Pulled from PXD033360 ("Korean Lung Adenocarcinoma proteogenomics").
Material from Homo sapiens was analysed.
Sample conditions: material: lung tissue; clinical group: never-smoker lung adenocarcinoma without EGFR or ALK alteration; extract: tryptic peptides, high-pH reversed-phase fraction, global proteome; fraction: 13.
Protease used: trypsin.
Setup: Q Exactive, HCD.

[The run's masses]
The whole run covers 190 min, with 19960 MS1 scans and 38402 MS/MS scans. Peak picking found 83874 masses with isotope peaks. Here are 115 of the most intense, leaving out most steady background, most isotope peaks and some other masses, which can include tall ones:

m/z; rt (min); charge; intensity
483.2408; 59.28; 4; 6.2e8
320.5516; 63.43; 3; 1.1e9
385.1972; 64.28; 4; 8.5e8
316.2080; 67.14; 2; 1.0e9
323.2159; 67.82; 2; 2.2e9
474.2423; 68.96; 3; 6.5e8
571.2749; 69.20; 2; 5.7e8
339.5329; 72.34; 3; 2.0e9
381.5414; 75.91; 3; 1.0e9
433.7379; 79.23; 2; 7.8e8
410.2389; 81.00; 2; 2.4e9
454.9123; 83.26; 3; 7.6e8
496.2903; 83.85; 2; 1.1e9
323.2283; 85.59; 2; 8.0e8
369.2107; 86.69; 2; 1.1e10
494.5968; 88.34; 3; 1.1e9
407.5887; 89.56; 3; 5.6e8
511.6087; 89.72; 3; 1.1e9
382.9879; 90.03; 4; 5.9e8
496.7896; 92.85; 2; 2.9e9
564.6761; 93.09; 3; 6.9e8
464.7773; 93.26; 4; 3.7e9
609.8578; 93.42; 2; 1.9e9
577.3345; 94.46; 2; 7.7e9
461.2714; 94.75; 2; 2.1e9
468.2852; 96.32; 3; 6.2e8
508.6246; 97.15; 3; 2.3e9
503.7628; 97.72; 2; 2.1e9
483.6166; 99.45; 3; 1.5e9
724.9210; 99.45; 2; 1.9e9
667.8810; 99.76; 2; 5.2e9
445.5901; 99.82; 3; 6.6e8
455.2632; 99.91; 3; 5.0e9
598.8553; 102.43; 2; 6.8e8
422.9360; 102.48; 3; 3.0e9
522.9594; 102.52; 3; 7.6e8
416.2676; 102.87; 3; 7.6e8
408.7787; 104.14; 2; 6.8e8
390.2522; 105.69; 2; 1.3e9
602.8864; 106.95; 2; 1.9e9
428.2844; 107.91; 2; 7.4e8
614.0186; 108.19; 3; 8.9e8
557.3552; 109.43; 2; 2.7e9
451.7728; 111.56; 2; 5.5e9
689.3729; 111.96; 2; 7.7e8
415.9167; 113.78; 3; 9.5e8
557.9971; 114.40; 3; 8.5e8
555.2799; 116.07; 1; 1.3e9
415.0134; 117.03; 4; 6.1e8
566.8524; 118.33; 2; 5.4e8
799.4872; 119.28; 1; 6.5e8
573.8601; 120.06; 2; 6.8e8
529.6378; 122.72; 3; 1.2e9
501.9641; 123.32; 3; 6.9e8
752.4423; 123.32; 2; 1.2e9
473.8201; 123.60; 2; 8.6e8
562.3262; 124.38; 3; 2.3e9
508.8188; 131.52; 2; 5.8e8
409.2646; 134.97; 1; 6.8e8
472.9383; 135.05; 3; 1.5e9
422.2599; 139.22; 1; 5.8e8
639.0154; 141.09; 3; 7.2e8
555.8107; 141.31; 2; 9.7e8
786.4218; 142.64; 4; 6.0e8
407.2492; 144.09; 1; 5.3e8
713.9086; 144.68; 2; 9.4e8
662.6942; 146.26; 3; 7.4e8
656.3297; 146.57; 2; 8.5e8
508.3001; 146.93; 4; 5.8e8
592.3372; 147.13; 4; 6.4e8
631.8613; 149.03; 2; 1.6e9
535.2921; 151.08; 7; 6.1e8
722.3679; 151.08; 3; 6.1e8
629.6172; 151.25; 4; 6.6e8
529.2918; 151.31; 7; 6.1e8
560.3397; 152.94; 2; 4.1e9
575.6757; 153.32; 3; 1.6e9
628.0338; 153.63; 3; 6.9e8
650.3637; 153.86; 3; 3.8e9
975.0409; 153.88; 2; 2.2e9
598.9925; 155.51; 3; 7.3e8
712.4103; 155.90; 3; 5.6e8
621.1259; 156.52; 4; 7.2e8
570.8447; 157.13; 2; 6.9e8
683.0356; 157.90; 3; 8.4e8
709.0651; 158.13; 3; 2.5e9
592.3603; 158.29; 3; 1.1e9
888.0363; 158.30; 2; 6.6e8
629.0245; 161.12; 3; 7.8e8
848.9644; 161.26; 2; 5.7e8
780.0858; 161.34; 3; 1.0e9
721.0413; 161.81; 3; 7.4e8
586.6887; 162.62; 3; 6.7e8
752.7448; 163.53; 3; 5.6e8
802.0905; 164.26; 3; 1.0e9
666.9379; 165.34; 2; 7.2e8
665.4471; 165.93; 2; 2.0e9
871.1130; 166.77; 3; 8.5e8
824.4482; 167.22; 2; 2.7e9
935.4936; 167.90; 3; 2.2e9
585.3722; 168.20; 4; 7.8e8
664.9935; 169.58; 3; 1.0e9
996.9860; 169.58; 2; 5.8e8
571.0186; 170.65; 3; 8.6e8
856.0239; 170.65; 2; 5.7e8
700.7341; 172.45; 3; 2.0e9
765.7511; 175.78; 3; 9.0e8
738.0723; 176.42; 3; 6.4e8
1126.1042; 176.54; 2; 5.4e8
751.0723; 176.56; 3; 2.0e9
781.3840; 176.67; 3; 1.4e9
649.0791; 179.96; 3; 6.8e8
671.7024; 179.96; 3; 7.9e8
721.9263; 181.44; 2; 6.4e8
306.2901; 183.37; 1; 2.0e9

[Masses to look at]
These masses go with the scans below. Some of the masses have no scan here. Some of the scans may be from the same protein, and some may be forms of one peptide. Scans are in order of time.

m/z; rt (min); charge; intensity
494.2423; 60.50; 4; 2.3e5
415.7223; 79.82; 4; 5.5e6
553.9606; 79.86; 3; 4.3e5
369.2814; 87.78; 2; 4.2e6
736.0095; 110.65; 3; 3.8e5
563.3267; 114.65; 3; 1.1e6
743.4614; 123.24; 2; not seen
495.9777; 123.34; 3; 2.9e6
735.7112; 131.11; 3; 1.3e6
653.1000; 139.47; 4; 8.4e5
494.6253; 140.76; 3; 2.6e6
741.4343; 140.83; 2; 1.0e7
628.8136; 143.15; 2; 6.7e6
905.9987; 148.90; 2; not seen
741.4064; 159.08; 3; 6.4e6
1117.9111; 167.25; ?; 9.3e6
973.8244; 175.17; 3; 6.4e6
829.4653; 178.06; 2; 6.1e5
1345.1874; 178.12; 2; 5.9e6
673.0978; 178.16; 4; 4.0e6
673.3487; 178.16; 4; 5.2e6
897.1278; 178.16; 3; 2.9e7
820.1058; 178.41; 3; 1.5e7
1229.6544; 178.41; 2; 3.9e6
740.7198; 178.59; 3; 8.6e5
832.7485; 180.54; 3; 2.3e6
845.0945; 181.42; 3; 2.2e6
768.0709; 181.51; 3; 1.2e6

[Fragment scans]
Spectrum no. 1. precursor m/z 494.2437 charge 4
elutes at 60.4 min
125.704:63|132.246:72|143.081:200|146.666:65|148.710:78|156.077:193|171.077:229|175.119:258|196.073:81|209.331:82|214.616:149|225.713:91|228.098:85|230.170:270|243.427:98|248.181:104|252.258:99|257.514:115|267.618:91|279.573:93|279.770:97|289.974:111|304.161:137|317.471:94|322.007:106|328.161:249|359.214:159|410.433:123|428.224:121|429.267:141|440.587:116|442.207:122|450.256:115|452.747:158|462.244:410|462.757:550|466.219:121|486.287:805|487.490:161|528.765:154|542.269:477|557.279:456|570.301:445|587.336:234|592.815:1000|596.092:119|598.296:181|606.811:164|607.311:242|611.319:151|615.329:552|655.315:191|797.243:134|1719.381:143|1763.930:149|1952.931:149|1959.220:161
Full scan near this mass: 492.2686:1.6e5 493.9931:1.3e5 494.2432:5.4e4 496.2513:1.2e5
Matched peaks: -
Peptide: no reliable match

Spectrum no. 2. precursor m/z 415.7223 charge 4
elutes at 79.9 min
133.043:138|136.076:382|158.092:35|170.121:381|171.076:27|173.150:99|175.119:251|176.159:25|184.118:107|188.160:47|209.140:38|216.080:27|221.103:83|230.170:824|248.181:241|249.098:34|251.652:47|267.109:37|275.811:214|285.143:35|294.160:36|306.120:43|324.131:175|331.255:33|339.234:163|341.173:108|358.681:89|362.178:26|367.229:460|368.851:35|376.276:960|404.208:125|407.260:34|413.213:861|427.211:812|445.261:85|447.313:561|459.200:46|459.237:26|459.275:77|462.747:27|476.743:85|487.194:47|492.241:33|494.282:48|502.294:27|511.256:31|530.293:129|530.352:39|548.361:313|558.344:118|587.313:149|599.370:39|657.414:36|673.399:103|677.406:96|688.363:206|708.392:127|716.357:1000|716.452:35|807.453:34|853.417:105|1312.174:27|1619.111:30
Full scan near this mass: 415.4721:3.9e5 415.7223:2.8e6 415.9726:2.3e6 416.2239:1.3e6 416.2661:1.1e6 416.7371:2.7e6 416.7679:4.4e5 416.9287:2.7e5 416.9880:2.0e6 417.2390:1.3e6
Matched peaks: imm. C(cam) = 133.043, imm. Y = 136.076, b1 2+ = 184.118, tag ion = 230.170, int. EH-H2O = 249.098, int. EH = 267.109, b5 3+ = 285.143, b3 2+ = 294.160, int. GEH-H2O = 306.120, int. GEH = 324.131, a1 = 339.234, b4 2+ = 358.681, b1 = 367.229, y1 = 376.276, b5 2+ = 427.211, y2 = 447.313, b6 2+ = 476.743, int. YGEH = 487.194, a2 = 502.294, b2 = 530.293, y3-H2O = 530.352, y3 = 548.361, b3 = 587.313, a4 = 688.363, y4 = 708.392, b4 = 716.357, y5 = 807.453, b5 = 853.417
Peptide: [TMT6plex]-HYGEHVC[Carbamidomethyl]TAK[TMT6plex]
Reliability: 99%

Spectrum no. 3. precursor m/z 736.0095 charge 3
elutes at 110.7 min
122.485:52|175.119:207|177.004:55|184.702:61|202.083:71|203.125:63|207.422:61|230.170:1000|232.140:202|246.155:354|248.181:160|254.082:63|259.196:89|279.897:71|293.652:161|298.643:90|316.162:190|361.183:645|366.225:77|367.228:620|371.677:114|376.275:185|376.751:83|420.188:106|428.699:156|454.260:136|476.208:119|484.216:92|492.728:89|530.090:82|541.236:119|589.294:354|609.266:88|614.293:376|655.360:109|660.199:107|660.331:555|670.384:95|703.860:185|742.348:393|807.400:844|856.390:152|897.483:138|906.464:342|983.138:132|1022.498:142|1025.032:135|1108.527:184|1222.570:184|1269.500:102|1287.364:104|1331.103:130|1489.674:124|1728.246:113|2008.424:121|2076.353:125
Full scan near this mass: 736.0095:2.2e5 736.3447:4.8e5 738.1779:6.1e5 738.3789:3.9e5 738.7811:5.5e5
Matched peaks: y1 = 175.119, int. NS = 202.083, tag ion = 230.170, y2 = 232.140, b3-H2O 2+ = 298.643, y3 = 361.183, b1 = 367.228, b4 2+ = 371.677, b5-NH3 2+ = 420.188, b5 2+ = 428.699, b2 = 454.260, y4 = 476.208, b6-NH3 2+ = 484.216, b6 2+ = 492.728, b7-NH3 2+ = 541.236, y5 = 589.294, b3 = 614.293, y6 = 660.331, b4 = 742.348, y7 = 807.400, b5 = 856.390, y8 = 906.464, y10 = 1108.527, y11 = 1222.570
Peptide: [TMT6plex]-HSC[Carbamidomethyl]QNQNSDVFALDEGR
Reliability: 99%

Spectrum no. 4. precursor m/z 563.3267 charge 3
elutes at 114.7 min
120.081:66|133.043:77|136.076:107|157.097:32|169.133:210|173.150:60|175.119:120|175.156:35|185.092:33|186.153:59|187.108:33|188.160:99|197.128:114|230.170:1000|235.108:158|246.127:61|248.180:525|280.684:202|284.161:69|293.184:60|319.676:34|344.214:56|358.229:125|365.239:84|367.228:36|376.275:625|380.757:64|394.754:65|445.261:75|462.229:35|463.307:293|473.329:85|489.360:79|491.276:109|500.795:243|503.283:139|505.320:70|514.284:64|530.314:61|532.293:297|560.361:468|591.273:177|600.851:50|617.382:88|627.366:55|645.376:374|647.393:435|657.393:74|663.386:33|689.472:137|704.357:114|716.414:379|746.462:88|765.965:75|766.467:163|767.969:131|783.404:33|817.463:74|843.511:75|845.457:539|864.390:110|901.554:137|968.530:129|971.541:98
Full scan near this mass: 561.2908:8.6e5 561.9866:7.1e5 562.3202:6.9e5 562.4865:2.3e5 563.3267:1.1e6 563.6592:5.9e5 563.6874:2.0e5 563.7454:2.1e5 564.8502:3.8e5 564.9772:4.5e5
Matched peaks: int. SP-CO = 157.097, int. PV-CO = 169.133, int. SP = 185.092, int. VS = 187.108, int. PV = 197.128, tag ion = 230.170, y3 2+ = 280.684, int. PVS = 284.161, b1 = 358.229, y1 = 376.275, b2 = 445.261, y2 = 463.307, b3-H2O = 514.284, b3 = 532.293, y3 = 560.361, a4 = 617.382, b4-H2O = 627.366, b4 = 645.376, y4 = 647.393, b5 = 716.414, y5 = 746.462, a6 = 817.463, y6 = 843.511, b6 = 845.457
Peptide: [TMT6plex]-QSSLAEPVSPSK[TMT6plex]
Reliability: 99%

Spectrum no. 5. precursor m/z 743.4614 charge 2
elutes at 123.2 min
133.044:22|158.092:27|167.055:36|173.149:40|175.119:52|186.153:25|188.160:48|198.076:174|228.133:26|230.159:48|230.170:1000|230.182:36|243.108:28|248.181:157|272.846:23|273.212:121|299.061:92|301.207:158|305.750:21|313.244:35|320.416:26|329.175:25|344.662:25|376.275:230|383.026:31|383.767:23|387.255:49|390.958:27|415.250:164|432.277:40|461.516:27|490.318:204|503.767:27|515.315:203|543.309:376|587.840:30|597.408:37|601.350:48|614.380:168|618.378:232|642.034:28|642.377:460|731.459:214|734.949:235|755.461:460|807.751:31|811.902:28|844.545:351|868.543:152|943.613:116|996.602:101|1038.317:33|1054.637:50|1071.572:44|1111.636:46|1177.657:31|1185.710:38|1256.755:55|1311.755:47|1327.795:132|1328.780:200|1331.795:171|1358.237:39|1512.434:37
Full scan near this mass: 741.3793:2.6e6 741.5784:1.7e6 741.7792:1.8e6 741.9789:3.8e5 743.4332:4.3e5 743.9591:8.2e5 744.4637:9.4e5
Matched peaks: int. QV = 228.133, tag ion = 230.170, int. NQ = 243.108, a1 = 273.212, b1 = 301.207, y1 = 376.275, a2 = 387.255, b2 = 415.250, y2 = 490.318, a3 = 515.315, b3 = 543.309, y3-NH3 = 601.350, a4 = 614.380, y3 = 618.378, b4 = 642.377, y4 = 731.459, precursor-NH3 2+ = 734.949, b5 = 755.461, y5 = 844.545, b6 = 868.543, y6 = 943.613, b7 = 996.602, y7-NH3 = 1054.637, y8 = 1185.710
Peptide: [TMT6plex]-ANQVLLQNK[TMT6plex]
Reliability: 99%

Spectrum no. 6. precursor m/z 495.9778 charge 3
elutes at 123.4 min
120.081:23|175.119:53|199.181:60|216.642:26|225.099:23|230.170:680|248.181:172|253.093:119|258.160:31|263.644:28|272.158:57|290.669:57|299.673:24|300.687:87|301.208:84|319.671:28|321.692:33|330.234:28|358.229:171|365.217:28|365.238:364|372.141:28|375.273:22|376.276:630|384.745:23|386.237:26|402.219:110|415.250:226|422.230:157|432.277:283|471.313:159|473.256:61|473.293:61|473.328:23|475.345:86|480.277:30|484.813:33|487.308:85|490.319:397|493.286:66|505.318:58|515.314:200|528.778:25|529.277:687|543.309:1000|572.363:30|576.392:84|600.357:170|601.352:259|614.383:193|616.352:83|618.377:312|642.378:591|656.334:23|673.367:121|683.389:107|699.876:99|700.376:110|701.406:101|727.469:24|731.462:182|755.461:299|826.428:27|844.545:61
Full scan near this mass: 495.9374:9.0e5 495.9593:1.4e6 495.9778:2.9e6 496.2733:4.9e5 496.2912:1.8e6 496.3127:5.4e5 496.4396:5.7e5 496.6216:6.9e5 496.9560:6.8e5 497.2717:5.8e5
The same neutral mass as scan 5, at another charge and at about the same time. The peaks in common include scan 5's b3, b4, b5, y1, y2, y3, y4 and y5.
Matched peaks: tag ion = 230.170, b1 = 301.208, y1 = 376.276, b2 = 415.250, y2-NH3 = 473.293, y2 = 490.319, a3 = 515.314, b3 = 543.309, y3-NH3 = 601.352, a4 = 614.383, y3 = 618.377, b4 = 642.378, a5 = 727.469, y4 = 731.462, b5 = 755.461, y5 = 844.545
Peptide: [TMT6plex]-ANQVLLQNK[TMT6plex]
Reliability: 99%

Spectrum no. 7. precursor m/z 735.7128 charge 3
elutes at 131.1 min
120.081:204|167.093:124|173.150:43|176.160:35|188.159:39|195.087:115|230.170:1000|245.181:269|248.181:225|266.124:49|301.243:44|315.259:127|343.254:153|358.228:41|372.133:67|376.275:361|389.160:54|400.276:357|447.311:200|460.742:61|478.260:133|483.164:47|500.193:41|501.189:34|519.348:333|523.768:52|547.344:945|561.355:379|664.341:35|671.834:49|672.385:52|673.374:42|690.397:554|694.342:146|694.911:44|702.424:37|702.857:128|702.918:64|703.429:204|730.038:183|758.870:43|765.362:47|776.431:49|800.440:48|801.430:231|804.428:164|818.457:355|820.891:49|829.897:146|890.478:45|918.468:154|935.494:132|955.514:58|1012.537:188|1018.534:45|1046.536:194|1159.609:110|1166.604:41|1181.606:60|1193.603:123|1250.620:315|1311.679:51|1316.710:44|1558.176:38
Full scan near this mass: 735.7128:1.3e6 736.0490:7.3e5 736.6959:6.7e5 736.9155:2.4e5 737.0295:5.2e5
Matched peaks: imm. F = 120.081, int. GH-CO = 167.093, int. GH = 195.087, tag ion = 230.170, int. HQ = 266.124, a1 = 315.259, b1 = 343.254, int. PC[Carbamidomethyl]N = 372.133, y1 = 376.275, b2 = 400.276, y2 = 447.311, y6 2+ = 478.260, int. PC[Carbamidomethyl]NQ = 500.193, a3 = 519.348, b3 = 547.344, y3 = 561.355, y4-H2O = 672.385, y4-NH3 = 673.374, y4 = 690.397, b10 2+ = 694.342, precursor-NH3 3+ = 730.038, a5 = 776.431, y5-H2O = 800.440, y5-NH3 = 801.430, b5 = 804.428, y5 = 818.457, y12-H2O 2+ = 820.891, y12 2+ = 829.897, a6 = 890.478, b6 = 918.468, y6 = 955.514, y7 = 1012.537, a7 = 1018.534, b7 = 1046.536, y8 = 1159.609, b8 = 1193.603, b9 = 1250.620
Peptide: [TMT6plex]-LGFPC[Carbamidomethyl]NQFGHQENAK[TMT6plex]
Reliability: 99%

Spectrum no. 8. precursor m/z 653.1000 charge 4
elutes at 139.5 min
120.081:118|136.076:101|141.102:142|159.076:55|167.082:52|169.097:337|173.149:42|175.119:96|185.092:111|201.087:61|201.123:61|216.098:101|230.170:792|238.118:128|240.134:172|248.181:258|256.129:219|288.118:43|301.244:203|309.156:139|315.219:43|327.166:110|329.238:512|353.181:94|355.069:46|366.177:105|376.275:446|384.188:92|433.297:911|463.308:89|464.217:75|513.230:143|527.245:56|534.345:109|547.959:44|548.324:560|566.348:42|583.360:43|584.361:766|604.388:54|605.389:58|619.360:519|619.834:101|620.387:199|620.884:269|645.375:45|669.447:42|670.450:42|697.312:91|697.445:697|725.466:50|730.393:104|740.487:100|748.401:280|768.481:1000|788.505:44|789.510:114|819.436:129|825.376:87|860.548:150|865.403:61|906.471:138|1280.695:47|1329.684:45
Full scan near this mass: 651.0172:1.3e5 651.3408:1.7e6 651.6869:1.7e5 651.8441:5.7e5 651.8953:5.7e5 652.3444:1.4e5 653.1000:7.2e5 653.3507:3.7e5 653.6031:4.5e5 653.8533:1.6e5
Matched peaks: int. AP-CO = 141.102, int. SA = 159.076, int. PS-H2O = 167.082, int. AP = 169.097, int. PS = 185.092, int. AE = 201.087, int. SQ = 216.098, tag ion = 230.170, int. PSA-H2O = 238.118, int. APA = 240.134, int. PSA = 256.129, int. SAE = 288.118, a1 = 301.244, int. APAS = 327.166, b1 = 329.238, int. PSPA = 353.181, y1 = 376.275, int. PASQ = 384.188, y2 = 433.297, int. PASQE = 513.230, int. PAASAE = 527.245, y3 = 548.324, b4-H2O = 566.348, b4 = 584.361, y4 = 619.360, a5 = 669.447, b5 = 697.445, y5-H2O = 730.393, a6 = 740.487, y5 = 748.401, b6 = 768.481, y6 = 819.436, y7 = 906.471, b11 = 1280.695, y12 = 1329.684
Peptide: [TMT6plex]-VPSALAPASQEPSPAASAEADGK[TMT6plex]
Reliability: 99%

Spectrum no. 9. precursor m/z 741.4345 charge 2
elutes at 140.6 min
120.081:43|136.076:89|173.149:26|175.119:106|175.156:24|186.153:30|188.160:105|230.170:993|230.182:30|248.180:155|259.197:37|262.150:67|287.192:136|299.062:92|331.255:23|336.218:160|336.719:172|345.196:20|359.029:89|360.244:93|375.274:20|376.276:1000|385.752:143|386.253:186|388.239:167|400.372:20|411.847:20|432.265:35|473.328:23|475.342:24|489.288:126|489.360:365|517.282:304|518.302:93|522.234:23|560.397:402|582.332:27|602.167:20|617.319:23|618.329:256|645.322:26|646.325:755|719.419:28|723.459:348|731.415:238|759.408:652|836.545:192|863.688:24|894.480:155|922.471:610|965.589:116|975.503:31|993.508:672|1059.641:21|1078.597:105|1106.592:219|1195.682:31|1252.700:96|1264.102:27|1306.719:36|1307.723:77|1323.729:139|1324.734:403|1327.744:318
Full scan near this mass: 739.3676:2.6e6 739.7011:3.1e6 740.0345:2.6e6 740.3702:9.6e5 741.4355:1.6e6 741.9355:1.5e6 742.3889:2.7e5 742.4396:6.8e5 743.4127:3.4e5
Matched peaks: imm. Y = 136.076, tag ion = 230.170, a1 = 259.197, b1 = 287.192, a2 = 360.244, y1 = 376.276, b2 = 388.239, a3 = 489.288, y2 = 489.360, b3 = 517.282, y3 = 560.397, a4 = 618.329, b4 = 646.325, y4 = 723.459, a5 = 731.415, b5 = 759.408, y5 = 836.545, a6 = 894.480, b6 = 922.471, y6 = 965.589, b7-H2O = 975.503, b7 = 993.508, a8 = 1078.597, b8 = 1106.592, y8 = 1195.682
Peptide: [TMT6plex]-GTEELYAIK[TMT6plex]
Reliability: 99%

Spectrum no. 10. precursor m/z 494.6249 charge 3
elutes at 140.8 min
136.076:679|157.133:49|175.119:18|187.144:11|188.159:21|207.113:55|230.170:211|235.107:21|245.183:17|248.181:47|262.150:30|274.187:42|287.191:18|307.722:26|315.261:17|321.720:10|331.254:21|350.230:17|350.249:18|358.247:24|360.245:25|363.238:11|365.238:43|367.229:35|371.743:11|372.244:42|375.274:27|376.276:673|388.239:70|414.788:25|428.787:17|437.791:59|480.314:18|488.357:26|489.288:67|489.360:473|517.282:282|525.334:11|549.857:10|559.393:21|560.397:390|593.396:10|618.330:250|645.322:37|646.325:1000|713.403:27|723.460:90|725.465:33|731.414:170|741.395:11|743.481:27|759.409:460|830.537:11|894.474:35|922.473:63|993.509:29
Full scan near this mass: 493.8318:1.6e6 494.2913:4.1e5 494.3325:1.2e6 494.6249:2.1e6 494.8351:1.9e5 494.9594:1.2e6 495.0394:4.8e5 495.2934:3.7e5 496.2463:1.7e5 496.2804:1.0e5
Same neutral mass as scan 9, in a different charge state and at about the same time. Recurring here: scan 9's b4, b5, b6, b7, y1, y2, y3 and y4.
Matched peaks: imm. Y = 136.076, int. YA-CO = 207.113, tag ion = 230.170, int. YA = 235.107, y2 2+ = 245.183, b1 = 287.191, a2 = 360.245, y1 = 376.276, b2 = 388.239, a3 = 489.288, y2 = 489.360, b3 = 517.282, y3 = 560.397, a4 = 618.330, b4 = 646.325, y4 = 723.460, a5 = 731.414, b5-H2O = 741.395, b5 = 759.409, a6 = 894.474, b6 = 922.473, b7 = 993.509
Peptide: [TMT6plex]-GTEELYAIK[TMT6plex]
Reliability: 99%

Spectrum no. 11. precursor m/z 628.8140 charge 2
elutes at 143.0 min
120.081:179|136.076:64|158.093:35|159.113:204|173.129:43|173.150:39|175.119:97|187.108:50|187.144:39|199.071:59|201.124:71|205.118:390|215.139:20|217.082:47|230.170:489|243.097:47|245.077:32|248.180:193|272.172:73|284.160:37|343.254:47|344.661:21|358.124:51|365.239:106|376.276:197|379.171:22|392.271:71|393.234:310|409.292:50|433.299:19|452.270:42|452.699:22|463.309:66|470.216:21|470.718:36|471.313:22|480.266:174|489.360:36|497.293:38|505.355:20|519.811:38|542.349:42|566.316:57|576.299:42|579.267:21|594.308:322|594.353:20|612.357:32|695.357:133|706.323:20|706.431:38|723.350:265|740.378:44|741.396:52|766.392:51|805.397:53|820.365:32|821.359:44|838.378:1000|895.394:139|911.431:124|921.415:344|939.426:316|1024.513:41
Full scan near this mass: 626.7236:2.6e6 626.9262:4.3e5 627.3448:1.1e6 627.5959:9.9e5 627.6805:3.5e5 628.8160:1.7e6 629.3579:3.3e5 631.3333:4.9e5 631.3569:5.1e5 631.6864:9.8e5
Matched peaks: imm. Y = 136.076, int. LS-CO = 173.129, y2-H2O = 187.108, int. TL-CO = 187.144, int. DT-H2O = 199.071, int. LS = 201.124, y2 = 205.118, int. TL = 215.139, int. DT = 217.082, tag ion = 230.170, int. ED = 245.077, a1 = 365.239, b1 = 393.234, a2 = 452.270, b2 = 480.266, a3 = 566.316, b3-H2O = 576.299, b3 = 594.308, a4 = 695.357, b4-NH3 = 706.323, b4 = 723.350, b5-H2O = 820.365, b5-NH3 = 821.359, b5 = 838.378, a6 = 911.431, b6-H2O = 921.415, b6 = 939.426
Peptide: [TMT6plex]-YSNEDTLSV
Reliability: 99%

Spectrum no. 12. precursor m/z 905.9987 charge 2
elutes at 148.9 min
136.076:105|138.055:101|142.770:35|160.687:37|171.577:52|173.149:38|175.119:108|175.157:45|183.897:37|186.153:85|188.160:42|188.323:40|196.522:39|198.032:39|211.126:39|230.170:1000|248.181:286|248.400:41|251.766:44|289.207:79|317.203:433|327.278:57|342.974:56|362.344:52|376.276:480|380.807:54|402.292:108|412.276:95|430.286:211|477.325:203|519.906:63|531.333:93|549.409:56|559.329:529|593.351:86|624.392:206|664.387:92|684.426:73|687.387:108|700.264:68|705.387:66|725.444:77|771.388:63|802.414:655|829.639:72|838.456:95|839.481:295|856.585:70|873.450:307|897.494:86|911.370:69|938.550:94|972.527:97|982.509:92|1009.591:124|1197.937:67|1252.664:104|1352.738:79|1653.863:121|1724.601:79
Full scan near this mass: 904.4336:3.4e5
Matched peaks: tag ion = 230.170, a1 = 289.207, b1 = 317.203, y1 = 376.276, a2 = 402.292, b2-H2O = 412.276, b2 = 430.286, y2 = 477.325, a3 = 531.333, b3 = 559.329, y3 = 624.392, b4 = 687.387, y4 = 725.444, b5 = 802.414, y5 = 839.481, b6 = 873.450, precursor-NH3 2+ = 897.494, y6 = 938.550, b7 = 972.527, y7 = 1009.591, y9 = 1252.664
Peptide: [TMT6plex]-SIEQDAVNTFTK[TMT6plex]
Reliability: 99%

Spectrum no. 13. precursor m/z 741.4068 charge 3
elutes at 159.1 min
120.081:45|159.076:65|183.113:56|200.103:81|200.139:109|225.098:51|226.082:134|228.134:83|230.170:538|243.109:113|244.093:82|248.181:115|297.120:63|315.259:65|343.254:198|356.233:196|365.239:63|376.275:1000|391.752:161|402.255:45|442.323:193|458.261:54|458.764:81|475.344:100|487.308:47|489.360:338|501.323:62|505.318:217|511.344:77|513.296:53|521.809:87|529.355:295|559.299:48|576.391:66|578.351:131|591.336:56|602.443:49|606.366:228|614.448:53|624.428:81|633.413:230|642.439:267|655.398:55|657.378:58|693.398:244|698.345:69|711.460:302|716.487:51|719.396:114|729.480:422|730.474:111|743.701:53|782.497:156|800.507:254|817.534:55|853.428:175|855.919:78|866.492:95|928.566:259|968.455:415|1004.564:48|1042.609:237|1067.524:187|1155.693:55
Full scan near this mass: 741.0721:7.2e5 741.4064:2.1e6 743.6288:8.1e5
Matched peaks: int. SA = 159.076, int. AQ = 200.103, int. NL-CO = 200.139, int. NL = 228.134, tag ion = 230.170, int. QN = 243.109, a1 = 315.259, b1 = 343.254, y1 = 376.275, b2 = 442.323, y2-H2O = 487.308, y2 = 505.318, b3-H2O = 511.344, b3 = 529.355, y3 = 606.366, a4 = 614.448, b4-H2O = 624.428, b4 = 642.439, y4 = 693.398, b5-H2O = 711.460, b6-H2O = 782.497, b6 = 800.507, y5 = 853.428, b7 = 928.566, y6 = 968.455, b8 = 1042.609, y7 = 1067.524, b9 = 1155.693
Peptide: [TMT6plex]-LVSLSAQNLVDC[Carbamidomethyl]STEK[TMT6plex]
Reliability: 99%

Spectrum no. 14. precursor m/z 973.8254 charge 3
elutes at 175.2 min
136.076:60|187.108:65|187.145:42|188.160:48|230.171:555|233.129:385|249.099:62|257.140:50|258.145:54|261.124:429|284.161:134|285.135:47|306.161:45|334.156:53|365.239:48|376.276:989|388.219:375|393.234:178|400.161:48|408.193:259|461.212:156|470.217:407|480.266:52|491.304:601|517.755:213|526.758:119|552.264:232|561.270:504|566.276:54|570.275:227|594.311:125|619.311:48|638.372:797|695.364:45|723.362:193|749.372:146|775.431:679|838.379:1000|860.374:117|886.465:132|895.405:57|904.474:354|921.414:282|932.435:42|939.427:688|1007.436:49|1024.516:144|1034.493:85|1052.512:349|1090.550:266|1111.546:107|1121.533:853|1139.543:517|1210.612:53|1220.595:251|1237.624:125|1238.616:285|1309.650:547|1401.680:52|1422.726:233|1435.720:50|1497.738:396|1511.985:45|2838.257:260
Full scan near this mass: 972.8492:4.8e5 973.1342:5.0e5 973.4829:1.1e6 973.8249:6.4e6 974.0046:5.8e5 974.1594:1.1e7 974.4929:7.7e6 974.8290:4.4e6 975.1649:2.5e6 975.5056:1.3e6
Against scan 11, this peptide measures about 1662.84 Da heavier. Shared peaks include scan 11's b1, b2, b3, b5 and b6.
Matched peaks: imm. Y = 136.076, int. SV = 187.108, tag ion = 230.171, int. PY-CO = 233.129, int. HF-CO = 257.140, int. SVA = 258.145, int. PY = 261.124, int. HF = 285.135, int. FW-CO = 306.161, int. FW = 334.156, a1 = 365.239, y1 = 376.276, y4 2+ = 388.219, b1 = 393.234, int. HFD = 400.161, int. PYF = 408.193, b2 = 480.266, y2 = 491.304, b3 = 594.311, y7 2+ = 619.311, y3 = 638.372, y9 2+ = 749.372, y4 = 775.431, b5 = 838.379, int. PYFWEH = 860.374, y5-H2O = 886.465, y5 = 904.474, b6-H2O = 921.414, b6 = 939.427, a7 = 1024.516, b7-H2O = 1034.493, b7 = 1052.512, y6 = 1090.550, a8 = 1111.546, b8-H2O = 1121.533, b8 = 1139.543, a9 = 1210.612, y7 = 1237.624, b9 = 1238.616, b10 = 1309.650, b11 = 1422.726, y9 = 1497.738
Peptide: [TMT6plex]-YSNEDTLSVALPYFWEHFDK[TMT6plex]
Reliability: 99%

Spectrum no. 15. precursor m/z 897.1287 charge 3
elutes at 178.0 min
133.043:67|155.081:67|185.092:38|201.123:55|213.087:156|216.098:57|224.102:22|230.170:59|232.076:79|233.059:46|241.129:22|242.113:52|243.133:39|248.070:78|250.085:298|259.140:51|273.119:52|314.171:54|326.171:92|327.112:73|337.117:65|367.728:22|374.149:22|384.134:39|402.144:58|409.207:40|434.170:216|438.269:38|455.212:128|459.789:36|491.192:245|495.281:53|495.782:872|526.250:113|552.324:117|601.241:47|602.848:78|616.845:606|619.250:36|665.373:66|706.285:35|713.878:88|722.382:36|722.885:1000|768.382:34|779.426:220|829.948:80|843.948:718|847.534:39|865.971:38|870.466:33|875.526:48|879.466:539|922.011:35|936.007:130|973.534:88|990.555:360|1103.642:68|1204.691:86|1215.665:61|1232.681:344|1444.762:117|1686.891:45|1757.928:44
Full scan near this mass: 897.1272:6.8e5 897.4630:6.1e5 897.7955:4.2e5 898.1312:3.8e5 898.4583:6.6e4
Matched peaks: imm. C(cam) = 133.043, int. GP = 155.081, int. PS = 185.092, int. LS = 201.123, int. PD = 213.087, int. SQ = 216.098, int. GPS-H2O = 224.102, tag ion = 230.170, y2-H2O = 232.076, int. GPS = 242.113, int. IE = 243.133, int. SC[Carbamidomethyl] = 248.070, y2 = 250.085, int. SQG = 273.119, int. IEA = 314.171, int. PDI = 326.171, y3 = 337.117, int. GPSC[Carbamidomethyl] = 402.144, y4 = 434.170, b5 2+ = 438.269, int. DIEP = 455.212, y5 = 491.192, b6 2+ = 495.782, int. PDIEA = 526.250, b7 2+ = 552.324, y6-H2O = 601.241, b8 2+ = 616.845, y6 = 619.250, b9 2+ = 665.373, y7 = 706.285, b10-H2O 2+ = 713.878, b10 2+ = 722.885, b11 2+ = 779.426, b12 2+ = 843.948, a5 = 847.534, b13-H2O 2+ = 870.466, b5 = 875.526, b13 2+ = 879.466, b14 2+ = 936.007, b6-NH3 = 973.534, b6 = 990.555, b7 = 1103.642, a8 = 1204.691, b8-NH3 = 1215.665, b8 = 1232.681, b10 = 1444.762, b12 = 1686.891, b13 = 1757.928
Peptide: [TMT6plex]-RFQTIDIEPDIEALLSQGPSC[Carbamidomethyl]A
Reliability: 99%

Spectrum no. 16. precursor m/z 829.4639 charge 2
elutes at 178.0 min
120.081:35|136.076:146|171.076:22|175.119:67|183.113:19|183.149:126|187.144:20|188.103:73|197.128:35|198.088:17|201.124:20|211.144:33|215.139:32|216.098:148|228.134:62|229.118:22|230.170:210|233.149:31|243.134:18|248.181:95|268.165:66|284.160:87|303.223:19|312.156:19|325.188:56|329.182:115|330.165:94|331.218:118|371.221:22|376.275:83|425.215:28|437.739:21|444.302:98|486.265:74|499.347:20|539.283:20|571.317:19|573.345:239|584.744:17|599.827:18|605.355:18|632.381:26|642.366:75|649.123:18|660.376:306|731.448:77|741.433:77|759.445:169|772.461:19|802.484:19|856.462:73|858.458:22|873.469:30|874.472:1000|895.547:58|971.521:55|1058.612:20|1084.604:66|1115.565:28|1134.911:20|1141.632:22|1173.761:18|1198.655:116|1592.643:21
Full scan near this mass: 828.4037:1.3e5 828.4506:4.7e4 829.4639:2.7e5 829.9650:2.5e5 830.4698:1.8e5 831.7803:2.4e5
Matched peaks: int. PL-CO = 183.149, int. NT-CO = 188.103, int. NT-H2O = 198.088, int. PL = 211.144, y2-H2O = 215.139, int. NT = 216.098, int. LN = 228.134, tag ion = 230.170, y2 = 233.149, int. LE = 243.134, int. PLG = 268.165, a1 = 303.223, int. VDP = 312.156, int. PLGG = 325.188, y3-H2O = 329.182, y3-NH3 = 330.165, b1 = 331.218, b2 = 444.302, b3 = 573.345, a4 = 632.381, b4-H2O = 642.366, b4 = 660.376, a5 = 731.448, b5-H2O = 741.433, b5 = 759.445, b6-H2O = 856.462, b6 = 874.472, b7 = 971.521, b8 = 1084.604, b9 = 1141.632, b10 = 1198.655
Peptide: [TMT6plex]-TLESVDPLGGLNTI
Reliability: 99%

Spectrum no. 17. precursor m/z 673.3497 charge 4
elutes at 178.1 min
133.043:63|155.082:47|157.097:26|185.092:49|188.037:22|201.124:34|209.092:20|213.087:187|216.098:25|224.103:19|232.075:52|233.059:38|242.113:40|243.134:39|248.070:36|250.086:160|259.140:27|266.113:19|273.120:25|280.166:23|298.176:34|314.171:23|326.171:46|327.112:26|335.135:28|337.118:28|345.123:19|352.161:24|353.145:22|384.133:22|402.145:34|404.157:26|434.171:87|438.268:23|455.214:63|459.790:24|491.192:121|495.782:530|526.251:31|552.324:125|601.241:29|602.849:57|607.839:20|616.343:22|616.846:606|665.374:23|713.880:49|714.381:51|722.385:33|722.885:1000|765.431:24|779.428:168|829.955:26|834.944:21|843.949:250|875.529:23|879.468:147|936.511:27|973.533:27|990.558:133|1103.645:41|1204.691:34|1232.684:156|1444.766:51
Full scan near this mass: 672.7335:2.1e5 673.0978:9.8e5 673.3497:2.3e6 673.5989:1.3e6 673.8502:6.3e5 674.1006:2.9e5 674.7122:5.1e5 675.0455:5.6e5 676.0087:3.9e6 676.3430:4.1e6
Matched peaks: imm. C(cam) = 133.043, int. GP = 155.082, int. PS-CO = 157.097, int. PS = 185.092, int. LS = 201.124, int. PD = 213.087, int. SQ = 216.098, int. GPS-H2O = 224.103, y2-H2O = 232.075, int. GPS = 242.113, int. IE = 243.134, int. SC[Carbamidomethyl] = 248.070, y2 = 250.086, int. SQG = 273.120, int. IEA = 314.171, int. PDI = 326.171, int. PSC[Carbamidomethyl]-H2O = 327.112, y3 = 337.118, int. PSC[Carbamidomethyl] = 345.123, int. GPSC[Carbamidomethyl] = 402.145, y4 = 434.171, b5 2+ = 438.268, int. DIEP = 455.214, y5 = 491.192, b6 2+ = 495.782, int. PDIEA = 526.251, b7 2+ = 552.324, y6-H2O = 601.241, b8-H2O 2+ = 607.839, b8 2+ = 616.846, b9 2+ = 665.374, b10-H2O 2+ = 713.880, b10-H2O 2+ M+1 = 714.381, b10 2+ = 722.885, b11 2+ = 779.428, b12-H2O 2+ = 834.944, b12 2+ = 843.949, b5 = 875.529, b13 2+ = 879.468, b6-NH3 = 973.533, b6 = 990.558, b7 = 1103.645, a8 = 1204.691, b8 = 1232.684, b10 = 1444.766
Peptide: [TMT6plex]-RFQTIDIEPDIEALLSQGPSC[Carbamidomethyl]A picked at isotope +1
Reliability: 99%

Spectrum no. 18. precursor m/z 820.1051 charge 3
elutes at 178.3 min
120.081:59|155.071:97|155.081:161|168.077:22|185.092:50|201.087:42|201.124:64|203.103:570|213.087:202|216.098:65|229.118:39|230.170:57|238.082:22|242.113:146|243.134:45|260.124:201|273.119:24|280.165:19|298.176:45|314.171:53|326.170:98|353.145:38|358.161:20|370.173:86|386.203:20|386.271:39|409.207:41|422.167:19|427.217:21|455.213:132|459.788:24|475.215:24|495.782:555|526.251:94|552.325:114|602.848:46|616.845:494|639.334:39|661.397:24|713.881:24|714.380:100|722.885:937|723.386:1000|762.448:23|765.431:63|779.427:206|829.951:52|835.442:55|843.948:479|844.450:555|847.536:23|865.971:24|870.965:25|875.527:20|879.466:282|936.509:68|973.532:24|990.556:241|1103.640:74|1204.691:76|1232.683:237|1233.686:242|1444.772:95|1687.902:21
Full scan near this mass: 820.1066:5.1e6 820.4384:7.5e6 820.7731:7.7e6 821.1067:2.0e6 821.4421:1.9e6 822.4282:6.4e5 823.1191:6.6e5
Compared with scan 15, the neutral mass is about 231.07 Da lighter. Recurring here: that scan's b7 2+, b8, b8 2+, b10, b10 2+, b11 2+, b12 2+ and b13 2+. Shifted by that mass: scan 15's y4 to 203.103 (y2 here), y5 to 260.124 (y3 here), y7 to 475.215 (y5 here).
Matched peaks: imm. F = 120.081, int. GP = 155.081, y2-H2O = 185.092, int. EA = 201.087, int. LS = 201.124, y2 = 203.103, int. PD = 213.087, int. SQ = 216.098, int. ID = 229.118, tag ion = 230.170, y3-H2O = 242.113, int. IE = 243.134, y3 = 260.124, int. SQG = 273.119, int. IEA = 314.171, int. PDI = 326.170, int. DIE = 358.161, y4-H2O = 370.173, int. LSQG = 386.203, b1 = 386.271, int. DIEP = 455.213, y5 = 475.215, b6 2+ = 495.782, int. PDIEA = 526.251, b7 2+ = 552.325, b8 2+ = 616.845, int. PDIEAL = 639.334, b3 = 661.397, b10-H2O 2+ = 713.881, b10 2+ = 722.885, b10 2+ M+1 = 723.386, b4 = 762.448, b11 2+ = 779.427, b12-NH3 2+ = 835.442, b12 2+ = 843.948, b12 2+ M+1 = 844.450, a5 = 847.536, b5 = 875.527, b13 2+ = 879.466, b6-NH3 = 973.532, b6 = 990.556, b7 = 1103.640, a8 = 1204.691, b8 = 1232.683, b8 M+1 = 1233.686, b10 = 1444.772
Peptide: [TMT6plex]-RFQTIDIEPDIEALLSQGPS
Reliability: 99%

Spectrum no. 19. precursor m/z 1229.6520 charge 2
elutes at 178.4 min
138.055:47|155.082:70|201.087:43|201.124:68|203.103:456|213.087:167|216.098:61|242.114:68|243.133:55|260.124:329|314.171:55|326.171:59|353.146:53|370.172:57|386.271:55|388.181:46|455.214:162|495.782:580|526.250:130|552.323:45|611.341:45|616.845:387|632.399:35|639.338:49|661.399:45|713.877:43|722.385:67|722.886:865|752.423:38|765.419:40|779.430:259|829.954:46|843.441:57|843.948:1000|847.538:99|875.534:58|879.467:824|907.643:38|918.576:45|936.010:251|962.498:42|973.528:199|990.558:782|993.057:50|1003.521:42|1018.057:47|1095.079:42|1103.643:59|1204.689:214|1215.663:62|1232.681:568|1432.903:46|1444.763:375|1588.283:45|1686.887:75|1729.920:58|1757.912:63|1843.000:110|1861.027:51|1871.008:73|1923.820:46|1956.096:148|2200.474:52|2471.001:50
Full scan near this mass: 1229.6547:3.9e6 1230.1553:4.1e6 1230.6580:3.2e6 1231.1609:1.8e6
The same neutral mass as scan 18, at another charge and at about the same time. Shared peaks include scan 18's b8, b10, b10 2+, b11 2+, b12 2+, b13 2+, y2 and y3.
Matched peaks: int. GP = 155.082, int. EA = 201.087, int. LS = 201.124, y2 = 203.103, int. PD = 213.087, int. SQ = 216.098, y3-H2O = 242.114, int. IE = 243.133, y3 = 260.124, int. IEA = 314.171, int. PDI = 326.171, y4-H2O = 370.172, b1 = 386.271, y4 = 388.181, int. DIEP = 455.214, int. PDIEA = 526.250, int. PDIEAL = 639.338, b3 = 661.399, b10-H2O 2+ = 713.877, b10 2+ = 722.886, b11 2+ = 779.430, b12 2+ = 843.948, a5 = 847.538, b5 = 875.534, b13 2+ = 879.467, b14 2+ = 936.010, b6-NH3 = 973.528, b6 = 990.558, b7 = 1103.643, a8 = 1204.689, b8-NH3 = 1215.663, b8 = 1232.681, b10 = 1444.763, b12 = 1686.887, b13 = 1757.912, b14 = 1871.008
Peptide: [TMT6plex]-RFQTIDIEPDIEALLSQGPS
Reliability: 99%

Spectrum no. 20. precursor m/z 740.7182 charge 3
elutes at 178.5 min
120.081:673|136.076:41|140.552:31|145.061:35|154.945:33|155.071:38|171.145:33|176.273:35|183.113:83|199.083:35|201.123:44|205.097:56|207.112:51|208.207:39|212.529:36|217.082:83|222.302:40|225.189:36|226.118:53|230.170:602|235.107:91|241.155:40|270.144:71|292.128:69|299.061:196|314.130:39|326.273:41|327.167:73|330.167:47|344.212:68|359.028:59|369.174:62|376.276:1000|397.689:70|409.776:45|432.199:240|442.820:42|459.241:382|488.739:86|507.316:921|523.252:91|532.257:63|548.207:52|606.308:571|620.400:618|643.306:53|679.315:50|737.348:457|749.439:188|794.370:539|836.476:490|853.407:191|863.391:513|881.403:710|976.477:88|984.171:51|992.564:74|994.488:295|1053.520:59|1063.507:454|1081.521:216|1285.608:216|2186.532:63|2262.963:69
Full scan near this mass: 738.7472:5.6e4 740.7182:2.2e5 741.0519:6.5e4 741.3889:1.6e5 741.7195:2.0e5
Matched peaks: imm. F = 120.081, int. GS = 145.061, int. SL-H2O = 183.113, int. SL = 201.123, int. FG = 205.097, int. SF-CO = 207.112, int. SE = 217.082, tag ion = 230.170, int. SF = 235.107, int. SFG = 292.128, int. SEL = 330.167, b1 = 344.212, y1 = 376.276, b2 = 459.241, y2 = 507.316, b3 = 606.308, y3 = 620.400, b4 = 737.348, y4 = 749.439, b5 = 794.370, y5 = 836.476, a6 = 853.407, b6-H2O = 863.391, b6 = 881.403, b7-H2O = 976.477, y7 = 992.564, b7 = 994.488, a8 = 1053.520, b8-H2O = 1063.507, b8 = 1081.521, b10 = 1285.608
Peptide: [TMT6plex]-NDFMGSLSFGVSELMK[TMT6plex]
Reliability: 99%

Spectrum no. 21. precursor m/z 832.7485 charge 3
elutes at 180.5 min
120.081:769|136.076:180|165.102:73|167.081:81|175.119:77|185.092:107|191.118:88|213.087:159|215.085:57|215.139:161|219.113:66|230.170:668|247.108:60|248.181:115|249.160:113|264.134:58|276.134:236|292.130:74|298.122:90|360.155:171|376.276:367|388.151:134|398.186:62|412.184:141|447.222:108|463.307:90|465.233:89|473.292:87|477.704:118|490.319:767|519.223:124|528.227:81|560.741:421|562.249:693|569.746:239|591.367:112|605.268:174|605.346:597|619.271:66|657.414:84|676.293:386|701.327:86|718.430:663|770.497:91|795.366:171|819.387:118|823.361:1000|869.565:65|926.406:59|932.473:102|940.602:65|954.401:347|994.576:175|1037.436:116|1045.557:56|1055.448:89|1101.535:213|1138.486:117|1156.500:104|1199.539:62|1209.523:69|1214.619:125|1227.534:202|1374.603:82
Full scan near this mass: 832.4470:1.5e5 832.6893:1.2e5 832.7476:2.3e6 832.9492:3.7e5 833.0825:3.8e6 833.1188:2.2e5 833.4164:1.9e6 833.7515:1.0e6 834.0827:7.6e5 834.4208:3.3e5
Matched peaks: imm. F = 120.081, imm. Y = 136.076, int. AF-CO = 191.118, int. AF = 219.113, tag ion = 230.170, int. QY-CO = 264.134, int. FQ = 276.134, int. QY = 292.130, y1 = 376.276, b2 = 447.222, y2-NH3 = 473.292, y2 = 490.319, b3 = 562.249, y3 = 605.346, b4 = 619.271, b5 = 676.293, y4 = 718.430, a6 = 795.366, b6 = 823.361, a7 = 926.406, b7 = 954.401, y6 = 994.576, b8-H2O = 1037.436, b8 = 1055.448, b9-H2O = 1138.486, b9 = 1156.500, a10 = 1199.539, b10-H2O = 1209.523, b10 = 1227.534, b11 = 1374.603
Peptide: [TMT6plex]-GC[Carbamidomethyl]N[Deamidated]GGFMTTAFQYIIDNK[TMT6plex]
Reliability: 99%

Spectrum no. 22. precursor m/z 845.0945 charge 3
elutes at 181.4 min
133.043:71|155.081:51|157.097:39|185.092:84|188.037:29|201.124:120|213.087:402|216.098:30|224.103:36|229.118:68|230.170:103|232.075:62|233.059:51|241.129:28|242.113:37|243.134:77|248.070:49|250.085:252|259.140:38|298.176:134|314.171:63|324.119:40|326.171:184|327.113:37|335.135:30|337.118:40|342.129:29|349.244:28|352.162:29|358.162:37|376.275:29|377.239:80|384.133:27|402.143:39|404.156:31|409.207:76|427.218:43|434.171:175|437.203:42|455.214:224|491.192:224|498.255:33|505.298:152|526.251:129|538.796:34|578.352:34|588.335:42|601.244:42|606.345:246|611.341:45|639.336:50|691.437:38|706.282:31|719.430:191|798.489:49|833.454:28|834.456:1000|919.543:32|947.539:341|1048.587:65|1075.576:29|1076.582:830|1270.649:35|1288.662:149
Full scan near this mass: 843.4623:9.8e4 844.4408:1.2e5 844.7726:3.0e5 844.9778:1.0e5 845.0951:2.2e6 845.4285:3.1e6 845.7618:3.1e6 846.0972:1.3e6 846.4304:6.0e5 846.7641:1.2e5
Compared with scan 15, the neutral mass is about 156.10 Da lighter. Recurring here: scan 15's y2, y3, y4, y5 and y7. Moved by the same mass: scan 15's b5 to 719.430 (b4 here), b6 to 834.456 (b5 here), b7 to 947.539 (b6 here), b8 to 1076.582 (b7 here), b10 to 1288.662 (b9 here).
Matched peaks: imm. C(cam) = 133.043, int. GP = 155.081, int. PS-CO = 157.097, int. PS = 185.092, int. LS = 201.124, int. PD = 213.087, int. SQ = 216.098, int. GPS-H2O = 224.103, int. ID = 229.118, tag ion = 230.170, y2-H2O = 232.075, int. GPS = 242.113, int. IE = 243.134, int. SC[Carbamidomethyl] = 248.070, y2 = 250.085, int. IEA = 314.171, int. EPD-H2O = 324.119, int. PDI = 326.171, y3 = 337.118, int. EPD = 342.129, a1 = 349.244, int. DIE = 358.162, b1 = 377.239, int. GPSC[Carbamidomethyl] = 402.143, y4 = 434.171, int. DIEP = 455.214, y5 = 491.192, b2 = 505.298, int. PDIEA = 526.251, a3 = 578.352, b3-H2O = 588.335, y6-H2O = 601.244, b3 = 606.345, int. PDIEAL = 639.336, a4 = 691.437, y7 = 706.282, b4 = 719.430, b5 = 834.456, a6 = 919.543, b6 = 947.539, a7 = 1048.587, b7 = 1076.582, b9-H2O = 1270.649, b9 = 1288.662
Peptide: [TMT6plex]-FQTIDIEPDIEALLSQGPSC[Carbamidomethyl]A
Reliability: 99%

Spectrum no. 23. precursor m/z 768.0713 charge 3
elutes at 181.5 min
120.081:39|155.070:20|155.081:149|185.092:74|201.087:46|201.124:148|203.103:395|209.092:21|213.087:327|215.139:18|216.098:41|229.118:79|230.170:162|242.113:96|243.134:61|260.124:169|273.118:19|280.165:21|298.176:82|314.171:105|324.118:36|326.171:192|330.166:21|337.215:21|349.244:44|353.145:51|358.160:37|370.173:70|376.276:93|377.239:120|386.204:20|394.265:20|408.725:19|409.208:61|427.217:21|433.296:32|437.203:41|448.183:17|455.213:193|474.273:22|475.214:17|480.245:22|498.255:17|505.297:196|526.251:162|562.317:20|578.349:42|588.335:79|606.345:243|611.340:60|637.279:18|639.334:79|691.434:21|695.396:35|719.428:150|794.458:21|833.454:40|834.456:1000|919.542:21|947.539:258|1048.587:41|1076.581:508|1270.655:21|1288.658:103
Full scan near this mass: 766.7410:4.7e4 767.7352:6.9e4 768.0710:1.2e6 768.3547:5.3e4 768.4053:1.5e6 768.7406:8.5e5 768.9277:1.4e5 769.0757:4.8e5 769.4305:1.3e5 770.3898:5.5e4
Against scan 19, the neutral mass is about 156.10 Da lighter. The peaks in common include scan 19's y2 and y3. Shifted by that mass: that scan's b3 to 505.297 (b2 here), b5 to 719.428 (b4 here), b6 to 834.456 (b5 here), b7 to 947.539 (b6 here), b8 to 1076.581 (b7 here).
Matched peaks: imm. F = 120.081, int. GP = 155.081, y2-H2O = 185.092, int. EA = 201.087, int. LS = 201.124, y2 = 203.103, int. PD = 213.087, int. TI = 215.139, int. SQ = 216.098, int. ID = 229.118, tag ion = 230.170, y3-H2O = 242.113, int. IE = 243.134, y3 = 260.124, int. SQG = 273.118, int. IEA = 314.171, int. PDI = 326.171, int. TID = 330.166, a1 = 349.244, int. DIE = 358.160, y4-H2O = 370.173, b1 = 377.239, int. LSQG = 386.204, int. DIEP = 455.213, y5 = 475.214, b2 = 505.297, int. PDIEA = 526.251, a3 = 578.349, b3-H2O = 588.335, b3 = 606.345, int. PDIEAL = 639.334, a4 = 691.434, b4 = 719.428, b5 = 834.456, a6 = 919.542, b6 = 947.539, a7 = 1048.587, b7 = 1076.581, b9-H2O = 1270.655, b9 = 1288.658
Peptide: [TMT6plex]-FQTIDIEPDIEALLSQGPS
Reliability: 99%

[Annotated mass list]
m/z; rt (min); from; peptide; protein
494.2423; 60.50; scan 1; unknown; -
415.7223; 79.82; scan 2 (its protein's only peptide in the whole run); [TMT6plex]-HYGEHVC[Carbamidomethyl]TAK[TMT6plex]; MYBBP1A (rests on one peptide)
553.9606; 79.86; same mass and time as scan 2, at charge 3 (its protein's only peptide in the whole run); [TMT6plex]-HYGEHVC[Carbamidomethyl]TAK[TMT6plex]; MYBBP1A (rests on one peptide)
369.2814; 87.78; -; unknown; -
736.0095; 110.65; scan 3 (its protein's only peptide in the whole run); [TMT6plex]-HSC[Carbamidomethyl]QNQNSDVFALDEGR; ZBTB2 (rests on one peptide)
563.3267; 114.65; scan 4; [TMT6plex]-QSSLAEPVSPSK[TMT6plex]; AKAP10
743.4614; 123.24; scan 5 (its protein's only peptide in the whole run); [TMT6plex]-ANQVLLQNK[TMT6plex]; BRAP (rests on one peptide)
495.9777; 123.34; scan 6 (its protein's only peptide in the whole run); [TMT6plex]-ANQVLLQNK[TMT6plex]; BRAP (rests on one peptide)
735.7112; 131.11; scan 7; [TMT6plex]-LGFPC[Carbamidomethyl]NQFGHQENAK[TMT6plex]; GPX1
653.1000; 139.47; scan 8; [TMT6plex]-VPSALAPASQEPSPAASAEADGK[TMT6plex]; DNM1L
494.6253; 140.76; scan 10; [TMT6plex]-GTEELYAIK[TMT6plex]; PRKCA
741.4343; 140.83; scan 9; [TMT6plex]-GTEELYAIK[TMT6plex]; PRKCA
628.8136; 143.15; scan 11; [TMT6plex]-YSNEDTLSV; EEF1G
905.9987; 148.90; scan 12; [TMT6plex]-SIEQDAVNTFTK[TMT6plex]; AKAP10
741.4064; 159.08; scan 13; [TMT6plex]-LVSLSAQNLVDC[Carbamidomethyl]STEK[TMT6plex]; CTSS
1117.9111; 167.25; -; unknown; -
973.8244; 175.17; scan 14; [TMT6plex]-YSNEDTLSVALPYFWEHFDK[TMT6plex]; EEF1G
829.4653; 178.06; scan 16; [TMT6plex]-TLESVDPLGGLNTI; DNM1L
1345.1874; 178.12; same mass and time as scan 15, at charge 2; [TMT6plex]-RFQTIDIEPDIEALLSQGPSC[Carbamidomethyl]A; GPX1
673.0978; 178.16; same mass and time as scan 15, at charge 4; [TMT6plex]-RFQTIDIEPDIEALLSQGPSC[Carbamidomethyl]A; GPX1
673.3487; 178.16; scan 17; [TMT6plex]-RFQTIDIEPDIEALLSQGPSC[Carbamidomethyl]A picked at isotope +1; GPX1
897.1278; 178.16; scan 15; [TMT6plex]-RFQTIDIEPDIEALLSQGPSC[Carbamidomethyl]A; GPX1
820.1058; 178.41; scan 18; [TMT6plex]-RFQTIDIEPDIEALLSQGPS; GPX1
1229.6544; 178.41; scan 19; [TMT6plex]-RFQTIDIEPDIEALLSQGPS; GPX1
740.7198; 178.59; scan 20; [TMT6plex]-NDFMGSLSFGVSELMK[TMT6plex]; PRKCA
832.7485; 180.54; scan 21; [TMT6plex]-GC[Carbamidomethyl]N[Deamidated]GGFMTTAFQYIIDNK[TMT6plex]; CTSS
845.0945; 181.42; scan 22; [TMT6plex]-FQTIDIEPDIEALLSQGPSC[Carbamidomethyl]A; GPX1
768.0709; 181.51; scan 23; [TMT6plex]-FQTIDIEPDIEALLSQGPS; GPX1

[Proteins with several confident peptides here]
- Scans 4 and 12: 2 peptides of A-kinase anchor protein 10, mitochondrial (AKAP10, O43572). These scans cover residues 179-190 and 293-304 of its 662 residues.
- Scans 7, 15, 17, 18, 19, 22 and 23: 5 peptides of Glutathione peroxidase 1 (GPX1, P07203). These scans cover residues 74-88 and 182-203 of its 203 residues.
- Scans 8 and 16: 2 peptides of Dynamin-1-like protein (DNM1L, O00429). These scans cover residues 377-390 and 536-558 of its 736 residues.
- Scans 9, 10 and 20: 2 peptides of Protein kinase C alpha type (PRKCA, P17252). These scans cover residues 253-268 and 360-368 of its 672 residues.
- Scans 11 and 14: 2 peptides of Elongation factor 1-gamma (EEF1G, P26641). These scans cover residues 297-316 of its 437 residues.
- Scans 13 and 21: 2 peptides of Cathepsin S (CTSS, P25774). These scans cover residues 159-174 and 179-196 of its 331 residues.